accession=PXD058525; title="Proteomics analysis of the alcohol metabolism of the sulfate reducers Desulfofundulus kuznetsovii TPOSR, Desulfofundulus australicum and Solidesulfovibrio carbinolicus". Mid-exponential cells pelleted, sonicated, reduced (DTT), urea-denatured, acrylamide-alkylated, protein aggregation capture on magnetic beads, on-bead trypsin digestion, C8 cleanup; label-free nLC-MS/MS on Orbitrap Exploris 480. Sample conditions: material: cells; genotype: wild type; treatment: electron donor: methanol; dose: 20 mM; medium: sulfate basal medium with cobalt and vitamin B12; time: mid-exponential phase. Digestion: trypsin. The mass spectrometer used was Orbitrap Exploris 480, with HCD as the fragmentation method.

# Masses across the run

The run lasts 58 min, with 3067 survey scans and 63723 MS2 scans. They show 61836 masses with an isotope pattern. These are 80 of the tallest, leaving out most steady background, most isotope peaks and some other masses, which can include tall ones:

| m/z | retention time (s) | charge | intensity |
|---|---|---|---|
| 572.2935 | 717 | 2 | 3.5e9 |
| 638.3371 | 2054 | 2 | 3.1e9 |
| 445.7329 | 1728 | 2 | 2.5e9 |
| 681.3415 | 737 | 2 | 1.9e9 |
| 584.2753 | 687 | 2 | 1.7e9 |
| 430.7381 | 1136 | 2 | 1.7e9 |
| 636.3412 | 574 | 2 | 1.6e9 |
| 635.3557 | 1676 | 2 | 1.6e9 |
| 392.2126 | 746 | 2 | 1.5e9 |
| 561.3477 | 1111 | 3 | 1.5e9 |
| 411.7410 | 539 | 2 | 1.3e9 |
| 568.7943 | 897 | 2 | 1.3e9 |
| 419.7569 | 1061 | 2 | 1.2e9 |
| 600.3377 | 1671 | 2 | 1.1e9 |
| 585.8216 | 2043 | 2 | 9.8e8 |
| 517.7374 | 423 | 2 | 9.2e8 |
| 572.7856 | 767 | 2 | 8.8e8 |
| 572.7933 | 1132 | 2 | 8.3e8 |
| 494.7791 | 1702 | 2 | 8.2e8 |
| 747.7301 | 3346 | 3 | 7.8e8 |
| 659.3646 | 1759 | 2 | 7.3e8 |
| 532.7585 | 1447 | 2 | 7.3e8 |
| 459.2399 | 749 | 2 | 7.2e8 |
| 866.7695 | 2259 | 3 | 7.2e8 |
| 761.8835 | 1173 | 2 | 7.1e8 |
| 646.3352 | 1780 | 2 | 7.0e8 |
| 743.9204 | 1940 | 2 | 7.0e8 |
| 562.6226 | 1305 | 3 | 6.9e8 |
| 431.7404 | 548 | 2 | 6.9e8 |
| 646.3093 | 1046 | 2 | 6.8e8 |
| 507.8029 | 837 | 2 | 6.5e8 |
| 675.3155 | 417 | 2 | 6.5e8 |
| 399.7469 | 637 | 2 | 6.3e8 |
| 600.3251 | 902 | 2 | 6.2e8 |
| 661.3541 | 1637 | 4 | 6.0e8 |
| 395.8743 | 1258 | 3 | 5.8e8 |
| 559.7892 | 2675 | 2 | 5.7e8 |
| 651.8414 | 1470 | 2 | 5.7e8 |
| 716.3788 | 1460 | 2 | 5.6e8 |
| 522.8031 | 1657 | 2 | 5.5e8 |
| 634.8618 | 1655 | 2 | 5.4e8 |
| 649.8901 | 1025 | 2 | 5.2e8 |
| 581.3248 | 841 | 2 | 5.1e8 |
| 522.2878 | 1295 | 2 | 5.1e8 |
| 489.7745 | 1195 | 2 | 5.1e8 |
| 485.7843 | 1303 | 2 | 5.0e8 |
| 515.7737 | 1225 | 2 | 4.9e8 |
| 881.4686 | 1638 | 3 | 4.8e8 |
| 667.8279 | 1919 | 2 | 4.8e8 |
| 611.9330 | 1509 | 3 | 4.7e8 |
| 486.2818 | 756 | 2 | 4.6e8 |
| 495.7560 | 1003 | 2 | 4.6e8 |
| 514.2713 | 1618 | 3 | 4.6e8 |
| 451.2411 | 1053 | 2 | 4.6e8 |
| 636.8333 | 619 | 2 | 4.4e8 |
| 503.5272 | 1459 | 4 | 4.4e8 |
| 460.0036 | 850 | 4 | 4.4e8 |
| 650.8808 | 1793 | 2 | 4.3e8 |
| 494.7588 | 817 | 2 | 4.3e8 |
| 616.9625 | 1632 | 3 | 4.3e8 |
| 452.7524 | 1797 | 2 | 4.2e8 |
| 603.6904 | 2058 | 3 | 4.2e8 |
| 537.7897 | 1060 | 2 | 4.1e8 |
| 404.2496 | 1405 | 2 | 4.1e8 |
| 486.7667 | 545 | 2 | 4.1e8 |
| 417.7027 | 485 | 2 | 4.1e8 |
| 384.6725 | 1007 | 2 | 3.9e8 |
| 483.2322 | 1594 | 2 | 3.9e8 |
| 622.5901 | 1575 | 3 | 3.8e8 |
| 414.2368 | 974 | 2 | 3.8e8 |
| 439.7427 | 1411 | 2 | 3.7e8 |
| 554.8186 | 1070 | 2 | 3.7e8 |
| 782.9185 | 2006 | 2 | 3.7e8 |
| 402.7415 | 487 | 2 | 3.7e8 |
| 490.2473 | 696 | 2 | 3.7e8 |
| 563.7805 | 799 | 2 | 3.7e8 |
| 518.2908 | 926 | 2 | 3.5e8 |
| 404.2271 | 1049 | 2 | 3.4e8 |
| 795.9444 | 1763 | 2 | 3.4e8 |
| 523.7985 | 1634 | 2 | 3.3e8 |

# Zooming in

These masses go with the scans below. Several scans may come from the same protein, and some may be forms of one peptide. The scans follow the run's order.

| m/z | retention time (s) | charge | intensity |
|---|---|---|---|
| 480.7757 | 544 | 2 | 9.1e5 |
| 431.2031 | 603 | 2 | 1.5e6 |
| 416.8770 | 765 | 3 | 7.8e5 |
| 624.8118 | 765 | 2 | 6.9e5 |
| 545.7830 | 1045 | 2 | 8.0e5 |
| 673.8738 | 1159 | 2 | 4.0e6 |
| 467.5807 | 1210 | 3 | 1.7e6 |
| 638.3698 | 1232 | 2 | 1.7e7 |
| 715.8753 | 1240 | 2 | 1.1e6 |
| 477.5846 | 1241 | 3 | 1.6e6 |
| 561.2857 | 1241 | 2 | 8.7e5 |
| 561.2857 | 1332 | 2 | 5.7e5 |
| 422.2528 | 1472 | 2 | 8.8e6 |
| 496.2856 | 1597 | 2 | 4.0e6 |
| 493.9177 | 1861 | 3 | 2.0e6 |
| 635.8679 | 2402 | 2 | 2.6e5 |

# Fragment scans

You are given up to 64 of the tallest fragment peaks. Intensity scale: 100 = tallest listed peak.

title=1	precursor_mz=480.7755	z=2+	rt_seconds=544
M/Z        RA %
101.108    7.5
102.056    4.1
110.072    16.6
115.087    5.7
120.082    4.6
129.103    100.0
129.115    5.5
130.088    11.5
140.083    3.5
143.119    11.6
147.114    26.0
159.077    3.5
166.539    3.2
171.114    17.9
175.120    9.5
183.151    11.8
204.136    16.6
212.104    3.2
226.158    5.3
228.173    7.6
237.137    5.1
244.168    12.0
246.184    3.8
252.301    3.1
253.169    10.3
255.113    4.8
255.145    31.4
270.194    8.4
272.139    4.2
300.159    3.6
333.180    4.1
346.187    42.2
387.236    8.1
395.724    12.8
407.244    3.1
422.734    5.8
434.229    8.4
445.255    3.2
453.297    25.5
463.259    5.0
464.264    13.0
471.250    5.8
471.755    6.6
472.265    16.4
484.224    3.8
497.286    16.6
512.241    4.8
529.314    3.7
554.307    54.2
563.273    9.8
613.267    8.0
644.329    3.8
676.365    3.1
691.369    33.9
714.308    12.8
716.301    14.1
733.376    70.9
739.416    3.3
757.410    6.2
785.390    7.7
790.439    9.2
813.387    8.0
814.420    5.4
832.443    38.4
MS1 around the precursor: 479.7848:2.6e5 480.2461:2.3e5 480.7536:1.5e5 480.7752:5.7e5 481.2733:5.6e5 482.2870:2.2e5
Fragment matches:
- 147.114: y1
- 204.136: y2
- 333.180: y3
- 434.229: y4
- 563.273: y5
- 676.365: y6
- 733.376: y7
- 832.443: y8
- 228.173: b2
- 757.410: b7
- 129.103: y1-H2O
- 130.088: y1-NH3
- 739.416: b7-H2O
- 101.108: a1
- 472.265: p-NH3²⁺
- 300.159: GIE internal
- 102.056: Imm-E
Candidate: KVGIETEGK (confident, 99%)
Protein: Carbon monoxide dehydrogenase (SAMN02745218_01605, A0A1M4ZHV6, Desulfofundulus australicus)

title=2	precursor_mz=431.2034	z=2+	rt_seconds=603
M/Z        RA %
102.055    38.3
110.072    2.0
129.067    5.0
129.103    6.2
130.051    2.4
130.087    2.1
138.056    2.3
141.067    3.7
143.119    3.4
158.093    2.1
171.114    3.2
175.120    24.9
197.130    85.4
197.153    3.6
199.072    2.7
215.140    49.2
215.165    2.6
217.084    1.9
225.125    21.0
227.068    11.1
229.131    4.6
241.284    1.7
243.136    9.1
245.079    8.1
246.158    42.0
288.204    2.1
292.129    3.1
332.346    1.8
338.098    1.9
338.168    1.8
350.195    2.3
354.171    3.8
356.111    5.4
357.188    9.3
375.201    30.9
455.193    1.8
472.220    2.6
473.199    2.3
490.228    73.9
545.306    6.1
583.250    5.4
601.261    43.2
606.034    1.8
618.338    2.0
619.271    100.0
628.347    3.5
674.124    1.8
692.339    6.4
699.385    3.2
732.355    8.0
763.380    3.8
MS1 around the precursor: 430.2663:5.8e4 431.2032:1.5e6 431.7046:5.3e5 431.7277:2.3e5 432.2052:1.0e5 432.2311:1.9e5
Fragment matches:
- 175.120: y1
- 246.158: y2
- 375.201: y3
- 490.228: y4
- 619.271: y5
- 732.355: y6
- 243.136: b2
- 158.093: y1-NH3
- 229.131: y2-NH3
- 357.188: y3-H2O
- 472.220: y4-H2O
- 473.199: y4-NH3
- 601.261: y5-H2O
- 225.125: b2-H2O
- 354.171: b3-H2O
- 102.055: a1
- 215.140: a2
- 217.084: ED-CO internal
- 227.068: ED-H2O internal
- 245.079: ED internal
Candidate: ELEDEAR (confident, 99%)
Protein: Carbon monoxide dehydrogenase (SAMN02745218_01605, A0A1M4ZHV6, Desulfofundulus australicus)

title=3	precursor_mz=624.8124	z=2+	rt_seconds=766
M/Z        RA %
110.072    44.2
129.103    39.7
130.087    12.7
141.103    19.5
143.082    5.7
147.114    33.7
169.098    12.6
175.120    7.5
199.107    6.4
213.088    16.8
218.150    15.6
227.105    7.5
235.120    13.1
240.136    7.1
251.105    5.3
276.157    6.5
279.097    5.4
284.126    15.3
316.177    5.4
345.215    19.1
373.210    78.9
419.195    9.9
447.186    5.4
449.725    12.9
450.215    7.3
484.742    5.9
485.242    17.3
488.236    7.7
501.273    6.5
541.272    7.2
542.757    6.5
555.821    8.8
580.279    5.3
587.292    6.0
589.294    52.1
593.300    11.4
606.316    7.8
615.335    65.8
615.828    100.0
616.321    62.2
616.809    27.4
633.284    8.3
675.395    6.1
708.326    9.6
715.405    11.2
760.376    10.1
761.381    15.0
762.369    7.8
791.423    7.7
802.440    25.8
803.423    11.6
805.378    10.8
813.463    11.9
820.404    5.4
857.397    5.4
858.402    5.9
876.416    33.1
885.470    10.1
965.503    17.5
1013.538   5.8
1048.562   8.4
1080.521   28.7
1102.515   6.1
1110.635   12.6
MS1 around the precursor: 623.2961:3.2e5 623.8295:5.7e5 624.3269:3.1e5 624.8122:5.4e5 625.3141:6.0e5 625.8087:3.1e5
Fragment matches:
- 147.114: y1
- 276.157: y2
- 373.210: y3
- 488.236: y4
- 616.321: y5
- 715.405: y6
- 802.440: y7
- 965.503: y8
- 1080.521: y9
- 589.294: y10²⁺
- 169.098: b2
- 284.126: b3
- 447.186: b4
- 633.284: b6
- 761.381: b7
- 876.416: b8
- 1102.515: b10
- 129.103: y1-H2O
- 130.087: y1-NH3
- 580.279: y10-H2O²⁺
- 858.402: b8-H2O
- 542.757: b10-H2O²⁺
- 141.103: a2
- 419.195: a4
- 199.107: PE-CO internal
- 213.088: PD internal
- 227.105: PE internal
- 251.105: YS internal
- 279.097: DY internal
Candidate: APDYSVKDPEK (confident, 99%)
Protein: Carbon monoxide dehydrogenase (SAMN02745218_01605, A0A1M4ZHV6, Desulfofundulus australicus)

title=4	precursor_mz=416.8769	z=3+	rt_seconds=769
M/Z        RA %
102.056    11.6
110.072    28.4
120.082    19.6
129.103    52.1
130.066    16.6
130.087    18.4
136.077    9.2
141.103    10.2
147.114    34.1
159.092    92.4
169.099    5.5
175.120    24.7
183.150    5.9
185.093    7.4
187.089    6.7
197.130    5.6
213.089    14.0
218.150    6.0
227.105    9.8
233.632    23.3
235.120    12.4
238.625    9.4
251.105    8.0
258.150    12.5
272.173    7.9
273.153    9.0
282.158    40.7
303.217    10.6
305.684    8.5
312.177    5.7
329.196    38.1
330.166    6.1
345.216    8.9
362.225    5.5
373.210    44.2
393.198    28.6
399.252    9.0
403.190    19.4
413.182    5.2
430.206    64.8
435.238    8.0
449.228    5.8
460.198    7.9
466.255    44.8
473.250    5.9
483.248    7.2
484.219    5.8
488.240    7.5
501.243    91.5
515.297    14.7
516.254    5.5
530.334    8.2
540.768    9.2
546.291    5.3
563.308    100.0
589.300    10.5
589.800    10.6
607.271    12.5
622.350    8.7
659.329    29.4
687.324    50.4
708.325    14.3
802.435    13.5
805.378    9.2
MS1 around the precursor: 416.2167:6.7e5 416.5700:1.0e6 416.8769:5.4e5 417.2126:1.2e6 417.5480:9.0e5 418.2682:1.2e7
The same neutral mass as scan 3, in a different charge state and at about the same time. Recurring here: that scan's b2, y1, y3, y4, y7 and y10²⁺.
Fragment matches:
- 147.114: y1
- 373.210: y3
- 488.240: y4
- 802.435: y7
- 483.248: y8²⁺
- 540.768: y9²⁺
- 589.300: y10²⁺
- 393.198: y10³⁺
- 169.099: b2
- 129.103: y1-H2O
- 130.087: y1-NH3
- 258.150: y2-H2O
- 130.066: y2-NH3²⁺
- 141.103: a2
- 102.056: Imm-E
- 136.077: Imm-Y
- 589.800: y10²⁺ isotope
Candidate: APDYSVKDPEK (confident, 99%)
Protein: Carbon monoxide dehydrogenase (SAMN02745218_01605, A0A1M4ZHV6, Desulfofundulus australicus)
Probable second peptide in the scan: RASDAWPHGPR [z=3] - y1 175.120, y2 272.173, y3 329.196, b4 430.206, y4 466.255, b5 501.243, y5 563.308, b6 687.324

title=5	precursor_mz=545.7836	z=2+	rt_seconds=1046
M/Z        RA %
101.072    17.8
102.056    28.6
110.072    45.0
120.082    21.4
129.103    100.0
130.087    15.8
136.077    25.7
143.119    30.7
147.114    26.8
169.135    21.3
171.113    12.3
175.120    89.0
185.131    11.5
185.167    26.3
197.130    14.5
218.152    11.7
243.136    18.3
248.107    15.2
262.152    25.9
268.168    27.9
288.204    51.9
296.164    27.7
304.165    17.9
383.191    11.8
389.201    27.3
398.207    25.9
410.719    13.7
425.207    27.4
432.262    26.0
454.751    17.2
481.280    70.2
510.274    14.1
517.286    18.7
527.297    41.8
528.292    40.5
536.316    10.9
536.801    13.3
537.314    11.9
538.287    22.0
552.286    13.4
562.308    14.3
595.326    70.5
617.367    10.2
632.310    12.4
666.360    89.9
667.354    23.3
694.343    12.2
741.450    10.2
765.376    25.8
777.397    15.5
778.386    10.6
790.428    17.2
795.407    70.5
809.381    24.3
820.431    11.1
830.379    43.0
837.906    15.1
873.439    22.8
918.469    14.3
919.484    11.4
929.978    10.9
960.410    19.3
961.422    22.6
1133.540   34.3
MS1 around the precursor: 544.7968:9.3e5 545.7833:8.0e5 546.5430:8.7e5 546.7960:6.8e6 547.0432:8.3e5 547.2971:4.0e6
Fragment matches:
- 175.120: y1
- 304.165: y2
- 432.262: y3
- 595.326: y4
- 666.360: y5
- 795.407: y6
- 398.207: y6²⁺
- 454.751: y7²⁺
- 296.164: b3
- 425.207: b4
- 777.397: y6-H2O
- 778.386: y6-NH3
- 389.201: y6-H2O²⁺
- 268.168: a3
- 101.072: Imm-Q
- 102.056: Imm-E
- 136.077: Imm-Y
Candidate: [-17.0265]-QAIEAYKER (confident, 99%)
Protein: Carbon monoxide dehydrogenase (SAMN02745218_01605, A0A1M4ZHV6, Desulfofundulus australicus)

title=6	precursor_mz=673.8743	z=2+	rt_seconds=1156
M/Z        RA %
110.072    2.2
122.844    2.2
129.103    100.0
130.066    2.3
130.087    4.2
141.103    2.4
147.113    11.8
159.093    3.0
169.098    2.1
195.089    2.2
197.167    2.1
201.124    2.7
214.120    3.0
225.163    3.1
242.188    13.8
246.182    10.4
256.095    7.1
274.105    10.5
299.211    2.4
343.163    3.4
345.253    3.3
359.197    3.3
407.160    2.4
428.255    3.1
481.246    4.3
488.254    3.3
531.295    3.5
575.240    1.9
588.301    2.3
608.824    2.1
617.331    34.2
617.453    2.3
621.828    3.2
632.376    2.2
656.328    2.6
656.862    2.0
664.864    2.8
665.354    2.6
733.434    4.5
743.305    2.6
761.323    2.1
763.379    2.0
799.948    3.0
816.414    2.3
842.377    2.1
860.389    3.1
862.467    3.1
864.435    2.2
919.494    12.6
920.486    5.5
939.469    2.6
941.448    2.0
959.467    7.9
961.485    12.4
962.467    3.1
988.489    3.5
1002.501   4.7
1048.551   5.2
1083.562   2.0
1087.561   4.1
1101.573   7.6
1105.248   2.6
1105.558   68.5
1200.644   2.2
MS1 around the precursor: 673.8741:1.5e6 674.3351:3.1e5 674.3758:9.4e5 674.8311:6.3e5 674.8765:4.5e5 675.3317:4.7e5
Fragment matches:
- 147.113: y1
- 246.182: y2
- 345.253: y3
- 632.376: y5
- 733.434: y6
- 862.467: y7
- 919.494: y8
- 1048.551: y9
- 1105.558: y10
- 617.331: y11²⁺
- 242.188: b2
- 299.211: b3
- 428.255: b4
- 816.414: b8
- 1002.501: b9
- 1101.573: b10
- 1200.644: b11
- 129.103: y1-H2O
- 130.087: y1-NH3
- 1087.561: y10-H2O
- 608.824: y11-NH3²⁺
- 225.163: b2-NH3
- 1083.562: b10-H2O
- 664.864: p-H2O²⁺
- 665.354: p-NH3²⁺
- 488.254: TTWV internal
- 159.093: Imm-W
Candidate: LKGEGETTWVVK (confident, 99%)
Protein: Carbon monoxide dehydrogenase (SAMN02745218_01605, A0A1M4ZHV6, Desulfofundulus australicus)

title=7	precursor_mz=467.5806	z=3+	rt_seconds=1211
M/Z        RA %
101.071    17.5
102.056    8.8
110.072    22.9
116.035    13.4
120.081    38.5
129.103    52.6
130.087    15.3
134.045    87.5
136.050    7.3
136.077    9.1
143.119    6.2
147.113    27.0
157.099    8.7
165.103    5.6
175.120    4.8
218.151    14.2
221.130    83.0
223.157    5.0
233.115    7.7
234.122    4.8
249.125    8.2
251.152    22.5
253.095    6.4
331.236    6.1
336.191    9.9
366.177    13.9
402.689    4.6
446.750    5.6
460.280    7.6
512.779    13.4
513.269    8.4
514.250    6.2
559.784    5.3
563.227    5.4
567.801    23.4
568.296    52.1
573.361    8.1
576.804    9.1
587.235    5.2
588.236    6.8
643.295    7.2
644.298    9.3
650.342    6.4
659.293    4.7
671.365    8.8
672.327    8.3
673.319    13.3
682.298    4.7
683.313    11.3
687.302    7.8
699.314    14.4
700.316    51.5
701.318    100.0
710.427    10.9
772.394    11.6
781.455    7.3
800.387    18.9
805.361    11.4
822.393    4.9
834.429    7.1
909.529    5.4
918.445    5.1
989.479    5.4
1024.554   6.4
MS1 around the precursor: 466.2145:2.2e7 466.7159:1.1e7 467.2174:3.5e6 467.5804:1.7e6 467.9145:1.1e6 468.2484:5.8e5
Fragment matches:
- 147.113: y1
- 218.151: y2
- 331.236: y3
- 460.280: y4
- 573.361: y5
- 710.427: y6
- 781.455: y7
- 909.529: y8
- 1024.554: y9
- 512.779: y9²⁺
- 576.804: y10²⁺
- 650.342: y11²⁺
- 249.125: b2
- 129.103: y1-H2O
- 130.087: y1-NH3
- 446.750: y8-NH3²⁺
- 567.801: y10-H2O²⁺
- 568.296: y10-NH3²⁺
- 221.130: a2
- 101.071: Imm-Q
- 102.056: Imm-E
- 110.072: Imm-H
- 120.081: Imm-F
Candidate: TFQDQAHIEIAK (confident, 99%)
Protein: Carbon monoxide dehydrogenase (SAMN02745218_01605, A0A1M4ZHV6, Desulfofundulus australicus)

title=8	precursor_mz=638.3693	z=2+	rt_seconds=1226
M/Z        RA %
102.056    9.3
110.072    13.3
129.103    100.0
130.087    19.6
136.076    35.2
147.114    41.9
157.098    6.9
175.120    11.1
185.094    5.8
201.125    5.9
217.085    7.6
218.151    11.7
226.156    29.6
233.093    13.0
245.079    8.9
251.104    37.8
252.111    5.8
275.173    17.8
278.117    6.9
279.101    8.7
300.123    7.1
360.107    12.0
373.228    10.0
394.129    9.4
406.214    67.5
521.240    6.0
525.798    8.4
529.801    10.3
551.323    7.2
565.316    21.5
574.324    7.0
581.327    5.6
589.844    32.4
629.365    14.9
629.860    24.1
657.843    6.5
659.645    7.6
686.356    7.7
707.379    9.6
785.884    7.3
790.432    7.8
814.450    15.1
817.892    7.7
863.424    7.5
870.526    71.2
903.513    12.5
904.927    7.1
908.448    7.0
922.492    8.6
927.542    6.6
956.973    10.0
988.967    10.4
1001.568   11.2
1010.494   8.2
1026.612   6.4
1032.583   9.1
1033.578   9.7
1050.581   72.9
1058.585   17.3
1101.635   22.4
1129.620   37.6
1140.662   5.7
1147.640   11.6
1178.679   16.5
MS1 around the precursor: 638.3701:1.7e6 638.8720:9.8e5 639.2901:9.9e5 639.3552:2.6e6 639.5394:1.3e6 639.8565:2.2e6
Fragment matches:
- 147.114: y1
- 218.151: y2
- 275.173: y3
- 406.214: y4
- 521.240: y5
- 790.432: y7
- 903.513: y8
- 1050.581: y9
- 525.798: y9²⁺
- 1178.679: y10
- 589.844: y10²⁺
- 226.156: b2
- 373.228: b3
- 870.526: b7
- 1001.568: b8
- 1058.585: b9
- 529.801: b9²⁺
- 1129.620: b10
- 565.316: b10²⁺
- 129.103: y1-H2O
- 130.087: y1-NH3
- 201.125: y2-NH3
- 1032.583: y9-H2O
- 581.327: y10-NH3²⁺
- 1101.635: a10
- 629.365: p-H2O²⁺
- 629.860: p-NH3²⁺
- 1033.578: y9-H2O isotope
Candidate: PKFIRIDMGAK (confident, 99%)
Protein: Aldehyde ferredoxin oxidoreductase (C3Y92_00790, A0A4V0YQC8, Solidesulfovibrio carbinolicus)

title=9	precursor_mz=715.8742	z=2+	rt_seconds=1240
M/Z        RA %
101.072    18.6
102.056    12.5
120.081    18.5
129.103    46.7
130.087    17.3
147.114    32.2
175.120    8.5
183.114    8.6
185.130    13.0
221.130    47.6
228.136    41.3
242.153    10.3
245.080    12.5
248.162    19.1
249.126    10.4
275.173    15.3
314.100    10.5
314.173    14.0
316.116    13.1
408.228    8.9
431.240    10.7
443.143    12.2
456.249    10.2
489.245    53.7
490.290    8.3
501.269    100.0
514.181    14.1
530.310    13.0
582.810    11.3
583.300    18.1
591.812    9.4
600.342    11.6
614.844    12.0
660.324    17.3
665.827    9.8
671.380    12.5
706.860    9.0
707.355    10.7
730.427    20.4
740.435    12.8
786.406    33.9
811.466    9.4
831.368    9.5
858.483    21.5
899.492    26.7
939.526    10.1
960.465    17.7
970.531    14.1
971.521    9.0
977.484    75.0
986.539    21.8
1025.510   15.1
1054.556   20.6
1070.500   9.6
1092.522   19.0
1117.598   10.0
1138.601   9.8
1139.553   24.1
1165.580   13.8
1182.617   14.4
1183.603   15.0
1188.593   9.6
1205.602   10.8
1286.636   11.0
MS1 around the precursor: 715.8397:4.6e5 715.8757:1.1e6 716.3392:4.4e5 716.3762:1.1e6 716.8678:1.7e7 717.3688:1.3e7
Fragment matches:
- 147.114: y1
- 248.162: y2
- 490.290: y4
- 740.435: y6
- 811.466: y7
- 939.526: y8
- 1054.556: y9
- 1182.617: y10
- 591.812: y10²⁺
- 249.126: b2
- 1070.500: b9
- 129.103: y1-H2O
- 130.087: y1-NH3
- 582.810: y10-H2O²⁺
- 583.300: y10-NH3²⁺
- 1165.580: b10-H2O
- 221.130: a2
- 706.860: p-H2O²⁺
- 707.355: p-NH3²⁺
- 101.072: Imm-Q
- 102.056: Imm-E
- 120.081: Imm-F
Candidate: TFQDQAHLEITK (confident, 99%)
Protein: a variant or close relative of Carbon monoxide dehydrogenase (SAMN02745218_01605, A0A1M4ZHV6, Desulfofundulus australicus)
Probable second peptide in the scan: ESDEALDAVPEAGK [z=2] - y3 275.173, y5 501.269, y6 600.342, y7 671.380, y8 786.406, y9 899.492, y10 970.531

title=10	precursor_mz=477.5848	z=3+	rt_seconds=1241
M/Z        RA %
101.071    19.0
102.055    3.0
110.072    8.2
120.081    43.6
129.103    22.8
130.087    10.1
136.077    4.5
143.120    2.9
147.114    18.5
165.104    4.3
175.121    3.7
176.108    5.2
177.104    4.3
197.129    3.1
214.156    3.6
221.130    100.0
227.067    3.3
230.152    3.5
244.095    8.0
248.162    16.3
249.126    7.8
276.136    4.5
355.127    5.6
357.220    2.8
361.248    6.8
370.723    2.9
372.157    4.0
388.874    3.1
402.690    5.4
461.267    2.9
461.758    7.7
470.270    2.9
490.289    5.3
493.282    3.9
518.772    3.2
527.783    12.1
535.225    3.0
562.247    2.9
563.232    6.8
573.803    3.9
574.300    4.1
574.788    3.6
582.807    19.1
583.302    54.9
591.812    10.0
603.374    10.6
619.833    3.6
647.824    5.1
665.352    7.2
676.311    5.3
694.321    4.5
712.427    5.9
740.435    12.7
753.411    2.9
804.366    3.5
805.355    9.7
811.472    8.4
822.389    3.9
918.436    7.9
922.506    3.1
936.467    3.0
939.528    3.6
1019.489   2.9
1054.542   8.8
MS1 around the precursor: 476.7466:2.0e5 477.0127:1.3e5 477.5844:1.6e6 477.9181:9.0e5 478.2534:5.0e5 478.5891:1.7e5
The same neutral mass as scan 9, at another charge and at about the same time. Recurring here: scan 9's b2, y1, y2, y4, y6, y7, y8 and y10²⁺.
Fragment matches:
- 147.114: y1
- 248.162: y2
- 361.248: y3
- 490.289: y4
- 603.374: y5
- 740.435: y6
- 370.723: y6²⁺
- 811.472: y7
- 939.528: y8
- 470.270: y8²⁺
- 527.783: y9²⁺
- 591.812: y10²⁺
- 665.352: y11²⁺
- 249.126: b2
- 129.103: y1-H2O
- 130.087: y1-NH3
- 230.152: y2-H2O
- 922.506: y8-NH3
- 461.267: y8-H2O²⁺
- 461.758: y8-NH3²⁺
- 518.772: y9-H2O²⁺
- 582.807: y10-H2O²⁺
- 583.302: y10-NH3²⁺
- 221.130: a2
- 244.095: QD internal
- 276.136: FQ internal
- 372.157: QDQ internal
- 493.282: HLEI internal
- 101.071: Imm-Q
- 102.055: Imm-E
- 110.072: Imm-H
- 120.081: Imm-F
Candidate: TFQDQAHLEITK (confident, 99%)
Protein: a variant or close relative of Carbon monoxide dehydrogenase (SAMN02745218_01605, A0A1M4ZHV6, Desulfofundulus australicus)

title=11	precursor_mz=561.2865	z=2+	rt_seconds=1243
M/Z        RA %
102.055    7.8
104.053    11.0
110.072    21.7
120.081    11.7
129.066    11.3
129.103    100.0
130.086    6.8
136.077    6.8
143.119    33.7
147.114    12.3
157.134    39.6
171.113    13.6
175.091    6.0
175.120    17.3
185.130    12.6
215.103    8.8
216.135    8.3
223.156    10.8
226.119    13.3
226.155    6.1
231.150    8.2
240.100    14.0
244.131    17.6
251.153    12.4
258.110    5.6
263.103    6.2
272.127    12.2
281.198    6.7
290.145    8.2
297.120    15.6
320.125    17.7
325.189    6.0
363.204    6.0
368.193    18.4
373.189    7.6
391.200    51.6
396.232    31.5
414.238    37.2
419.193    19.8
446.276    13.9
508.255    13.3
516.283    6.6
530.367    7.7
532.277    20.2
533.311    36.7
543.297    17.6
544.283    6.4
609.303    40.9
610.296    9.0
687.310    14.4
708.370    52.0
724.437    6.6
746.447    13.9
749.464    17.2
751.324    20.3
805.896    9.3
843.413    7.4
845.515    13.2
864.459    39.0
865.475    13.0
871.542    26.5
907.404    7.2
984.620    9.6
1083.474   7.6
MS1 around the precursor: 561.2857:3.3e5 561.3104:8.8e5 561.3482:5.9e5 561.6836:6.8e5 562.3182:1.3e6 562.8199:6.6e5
Fragment matches:
- 175.120: y1
- 290.145: y2
- 508.255: y4
- 609.303: y5
- 708.370: y6
- 864.459: y8
- 258.110: b2
- 240.100: b2-H2O
- 297.120: b3-H2O
- 102.055: a1
- 120.081: Imm-F
Candidate: EQGVVTAFDR (confident, 99%)
Protein: Carbon monoxide dehydrogenase (SAMN02745218_01605, A0A1M4ZHV6, Desulfofundulus australicus)
Probable second peptide in the scan: ALGGSKPLIVTDKGVVK [z=3] - y1 147.114, b2 185.130, y5 530.367, b8 724.437, y7 746.447, y8 845.515

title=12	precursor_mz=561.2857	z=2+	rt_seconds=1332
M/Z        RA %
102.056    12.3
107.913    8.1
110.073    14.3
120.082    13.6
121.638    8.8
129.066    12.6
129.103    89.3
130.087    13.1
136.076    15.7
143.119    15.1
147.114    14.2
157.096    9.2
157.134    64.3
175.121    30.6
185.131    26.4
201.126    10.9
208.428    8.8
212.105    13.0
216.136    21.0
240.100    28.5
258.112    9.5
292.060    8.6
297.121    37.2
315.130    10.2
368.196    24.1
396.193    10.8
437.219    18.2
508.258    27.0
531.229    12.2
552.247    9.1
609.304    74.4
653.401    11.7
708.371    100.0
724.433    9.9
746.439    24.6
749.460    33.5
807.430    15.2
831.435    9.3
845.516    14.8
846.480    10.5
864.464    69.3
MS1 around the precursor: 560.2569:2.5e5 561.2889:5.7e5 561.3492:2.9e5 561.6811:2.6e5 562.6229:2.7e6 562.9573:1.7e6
The same precursor as scan 11. The peaks in common include scan 11's b2, y1, y4, y5, y6 and y8.
Fragment matches:
- 175.121: y1
- 437.219: y3
- 508.258: y4
- 609.304: y5
- 708.371: y6
- 807.430: y7
- 864.464: y8
- 258.112: b2
- 315.130: b3
- 240.100: b2-H2O
- 297.121: b3-H2O
- 396.193: b4-H2O
- 102.056: a1
- 201.126: VT internal
- 120.082: Imm-F
Candidate: EQGVVTAFDR (confident, 99%)
Protein: Carbon monoxide dehydrogenase (SAMN02745218_01605, A0A1M4ZHV6, Desulfofundulus australicus)

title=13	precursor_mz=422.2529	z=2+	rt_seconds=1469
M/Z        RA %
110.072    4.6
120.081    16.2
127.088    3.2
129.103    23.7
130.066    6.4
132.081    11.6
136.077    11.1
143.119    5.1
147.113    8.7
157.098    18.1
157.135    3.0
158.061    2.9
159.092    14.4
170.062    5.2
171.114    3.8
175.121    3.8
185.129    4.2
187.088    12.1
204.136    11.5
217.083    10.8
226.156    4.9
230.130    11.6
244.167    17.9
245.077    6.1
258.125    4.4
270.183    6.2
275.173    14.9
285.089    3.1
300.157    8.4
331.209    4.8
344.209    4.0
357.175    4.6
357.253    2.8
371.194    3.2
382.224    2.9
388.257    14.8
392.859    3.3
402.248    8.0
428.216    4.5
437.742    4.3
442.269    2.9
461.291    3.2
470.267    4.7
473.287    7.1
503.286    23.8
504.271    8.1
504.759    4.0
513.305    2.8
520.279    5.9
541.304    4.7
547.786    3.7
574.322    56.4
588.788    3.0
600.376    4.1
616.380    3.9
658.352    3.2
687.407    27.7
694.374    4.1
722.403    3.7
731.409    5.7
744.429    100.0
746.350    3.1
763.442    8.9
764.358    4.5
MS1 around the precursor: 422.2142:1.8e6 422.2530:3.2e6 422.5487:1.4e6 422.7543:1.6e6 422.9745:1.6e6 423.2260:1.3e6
Fragment matches:
- 147.113: y1
- 204.136: y2
- 275.173: y3
- 388.257: y4
- 503.286: y5
- 574.322: y6
- 687.407: y7
- 344.209: y7²⁺
- 744.429: y8
- 157.098: b2
- 270.183: b3
- 129.103: a2
- 143.119: GL-CO internal
- 157.135: LA-CO internal
- 171.114: GL internal
- 185.129: LA internal
- 300.157: LAD internal
- 371.194: ADLA internal
Candidate: VGLADLAGK (confident, 99%)
Protein: Carbon monoxide dehydrogenase (SAMN02745218_01605, A0A1M4ZHV6, Desulfofundulus australicus)

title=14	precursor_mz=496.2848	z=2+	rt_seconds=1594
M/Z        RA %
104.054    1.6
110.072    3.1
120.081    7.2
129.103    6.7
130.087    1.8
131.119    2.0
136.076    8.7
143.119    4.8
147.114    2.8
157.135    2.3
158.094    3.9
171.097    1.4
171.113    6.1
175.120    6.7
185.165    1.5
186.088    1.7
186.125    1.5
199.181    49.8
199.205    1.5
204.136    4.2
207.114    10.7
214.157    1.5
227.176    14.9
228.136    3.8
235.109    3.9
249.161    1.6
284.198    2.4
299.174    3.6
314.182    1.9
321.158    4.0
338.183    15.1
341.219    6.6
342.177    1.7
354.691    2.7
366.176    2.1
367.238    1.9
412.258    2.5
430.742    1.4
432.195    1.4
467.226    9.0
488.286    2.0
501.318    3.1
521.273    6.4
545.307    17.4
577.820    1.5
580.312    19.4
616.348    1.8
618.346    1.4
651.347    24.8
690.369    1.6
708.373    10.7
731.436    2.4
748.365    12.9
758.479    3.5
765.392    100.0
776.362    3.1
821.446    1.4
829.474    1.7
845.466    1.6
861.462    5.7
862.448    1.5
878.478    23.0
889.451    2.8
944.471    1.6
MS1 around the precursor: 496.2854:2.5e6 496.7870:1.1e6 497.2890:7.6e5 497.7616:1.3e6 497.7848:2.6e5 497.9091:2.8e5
Fragment matches:
- 175.120: y1
- 338.183: y2
- 467.226: y3
- 580.312: y4
- 651.347: y5
- 765.392: y6
- 878.478: y7
- 227.176: b2
- 341.219: b3
- 412.258: b4
- 158.094: y1-NH3
- 321.158: y2-NH3
- 748.365: y6-NH3
- 430.742: y7-H2O²⁺
- 199.181: a2
- 186.088: NA internal
- 228.136: LN internal
- 299.174: LNA internal
- 136.076: Imm-Y
Candidate: LLNALEYR (confident, 99%)
Protein: Carbon monoxide dehydrogenase (SAMN02745218_01605, A0A1M4ZHV6, Desulfofundulus australicus)

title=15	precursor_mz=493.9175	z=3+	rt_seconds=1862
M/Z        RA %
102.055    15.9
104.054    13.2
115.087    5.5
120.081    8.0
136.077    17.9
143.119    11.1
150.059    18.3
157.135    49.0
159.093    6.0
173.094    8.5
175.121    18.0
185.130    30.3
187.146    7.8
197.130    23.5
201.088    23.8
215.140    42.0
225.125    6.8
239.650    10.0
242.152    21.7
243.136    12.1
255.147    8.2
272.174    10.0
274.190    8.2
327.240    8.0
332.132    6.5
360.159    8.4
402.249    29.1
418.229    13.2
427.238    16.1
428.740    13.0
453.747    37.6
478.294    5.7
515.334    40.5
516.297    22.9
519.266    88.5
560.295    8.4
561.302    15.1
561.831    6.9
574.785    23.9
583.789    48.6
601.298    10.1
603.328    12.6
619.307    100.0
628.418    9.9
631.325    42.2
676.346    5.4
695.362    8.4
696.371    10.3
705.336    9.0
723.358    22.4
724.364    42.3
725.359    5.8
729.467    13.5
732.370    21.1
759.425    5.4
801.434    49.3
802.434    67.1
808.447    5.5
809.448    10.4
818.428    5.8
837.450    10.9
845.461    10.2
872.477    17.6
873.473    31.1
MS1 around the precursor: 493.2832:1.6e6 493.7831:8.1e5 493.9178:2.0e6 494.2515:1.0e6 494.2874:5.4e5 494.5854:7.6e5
Fragment matches:
- 175.121: y1
- 478.294: y3
- 239.650: y3²⁺
- 418.229: y6²⁺
- 453.747: y7²⁺
- 519.266: y8²⁺
- 583.789: y9²⁺
- 619.307: y10²⁺
- 243.136: b2
- 705.336: y5-NH3
- 818.428: y6-NH3
- 574.785: y9-H2O²⁺
- 225.125: b2-H2O
- 102.055: a1
- 215.140: a2
- 332.132: AEM internal
- 104.054: Imm-M
- 120.081: Imm-F
Candidate: ELAEMALEDFRR (confident, 99%)
Protein: Carbon monoxide dehydrogenase (SAMN02745218_01605, A0A1M4ZHV6, Desulfofundulus australicus)
Probable second peptide in the scan: LAGIDLMPR [z=2] - b2 185.130, b3 242.152, y2 272.174, y4 516.297, y5 631.325, y7 801.434, y8 872.477

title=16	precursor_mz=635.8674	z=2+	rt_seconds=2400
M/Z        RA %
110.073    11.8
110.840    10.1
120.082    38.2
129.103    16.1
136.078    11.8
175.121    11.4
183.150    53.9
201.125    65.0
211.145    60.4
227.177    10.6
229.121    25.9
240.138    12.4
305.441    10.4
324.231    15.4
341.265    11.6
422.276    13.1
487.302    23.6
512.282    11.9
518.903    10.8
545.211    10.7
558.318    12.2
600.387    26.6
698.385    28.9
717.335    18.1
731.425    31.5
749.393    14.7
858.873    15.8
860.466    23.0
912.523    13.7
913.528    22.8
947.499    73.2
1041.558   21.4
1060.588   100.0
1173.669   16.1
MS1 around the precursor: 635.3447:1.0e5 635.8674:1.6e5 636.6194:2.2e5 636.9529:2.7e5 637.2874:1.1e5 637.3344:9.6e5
Fragment matches:
- 175.121: y1
- 487.302: y5
- 600.387: y6
- 731.425: y7
- 860.466: y8
- 947.499: y9
- 1060.588: y10
- 1173.669: y11
- 211.145: b2
- 324.231: b3
- 183.150: a2
- 201.125: LS internal
- 227.177: LL internal
Candidate: PLLSEMIVAAAR (confident, 99%)
Protein: Carbon monoxide dehydrogenase (SAMN02745218_01605, A0A1M4ZHV6, Desulfofundulus australicus)

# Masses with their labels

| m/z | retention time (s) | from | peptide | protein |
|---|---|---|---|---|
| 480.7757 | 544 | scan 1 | KVGIETEGK | Carbon monoxide dehydrogenase (A0A1M4ZHV6) |
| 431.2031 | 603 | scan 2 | ELEDEAR | Carbon monoxide dehydrogenase (A0A1M4ZHV6) |
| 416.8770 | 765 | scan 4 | APDYSVKDPEK | Carbon monoxide dehydrogenase (A0A1M4ZHV6) |
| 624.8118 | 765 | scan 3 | APDYSVKDPEK | Carbon monoxide dehydrogenase (A0A1M4ZHV6) |
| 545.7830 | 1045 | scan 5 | [-17.0265]-QAIEAYKER | Carbon monoxide dehydrogenase (A0A1M4ZHV6) |
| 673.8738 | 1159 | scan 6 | LKGEGETTWVVK | Carbon monoxide dehydrogenase (A0A1M4ZHV6) |
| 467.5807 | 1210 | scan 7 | TFQDQAHIEIAK | Carbon monoxide dehydrogenase (A0A1M4ZHV6) |
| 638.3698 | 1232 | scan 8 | PKFIRIDMGAK | Aldehyde ferredoxin oxidoreductase (A0A4V0YQC8) |
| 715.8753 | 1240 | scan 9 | TFQDQAHLEITK | a variant or close relative of Carbon monoxide dehydrogenase (A0A1M4ZHV6) |
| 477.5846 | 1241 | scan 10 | TFQDQAHLEITK | a variant or close relative of Carbon monoxide dehydrogenase (A0A1M4ZHV6) |
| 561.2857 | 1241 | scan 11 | EQGVVTAFDR | Carbon monoxide dehydrogenase (A0A1M4ZHV6) |
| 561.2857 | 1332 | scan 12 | EQGVVTAFDR | Carbon monoxide dehydrogenase (A0A1M4ZHV6) |
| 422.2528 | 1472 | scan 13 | VGLADLAGK | Carbon monoxide dehydrogenase (A0A1M4ZHV6) |
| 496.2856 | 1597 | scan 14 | LLNALEYR | Carbon monoxide dehydrogenase (A0A1M4ZHV6) |
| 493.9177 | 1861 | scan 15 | ELAEMALEDFRR | Carbon monoxide dehydrogenase (A0A1M4ZHV6) |
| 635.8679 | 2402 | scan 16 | PLLSEMIVAAAR | Carbon monoxide dehydrogenase (A0A1M4ZHV6) |

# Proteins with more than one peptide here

- Scans 1, 2, 3, 4, 5, 6, 7, 9, 10, 11, 12, 13, 14, 15 and 16: 12 peptides of Carbon monoxide dehydrogenase (SAMN02745218_01605, A0A1M4ZHV6, Desulfofundulus australicus) or of its close relatives.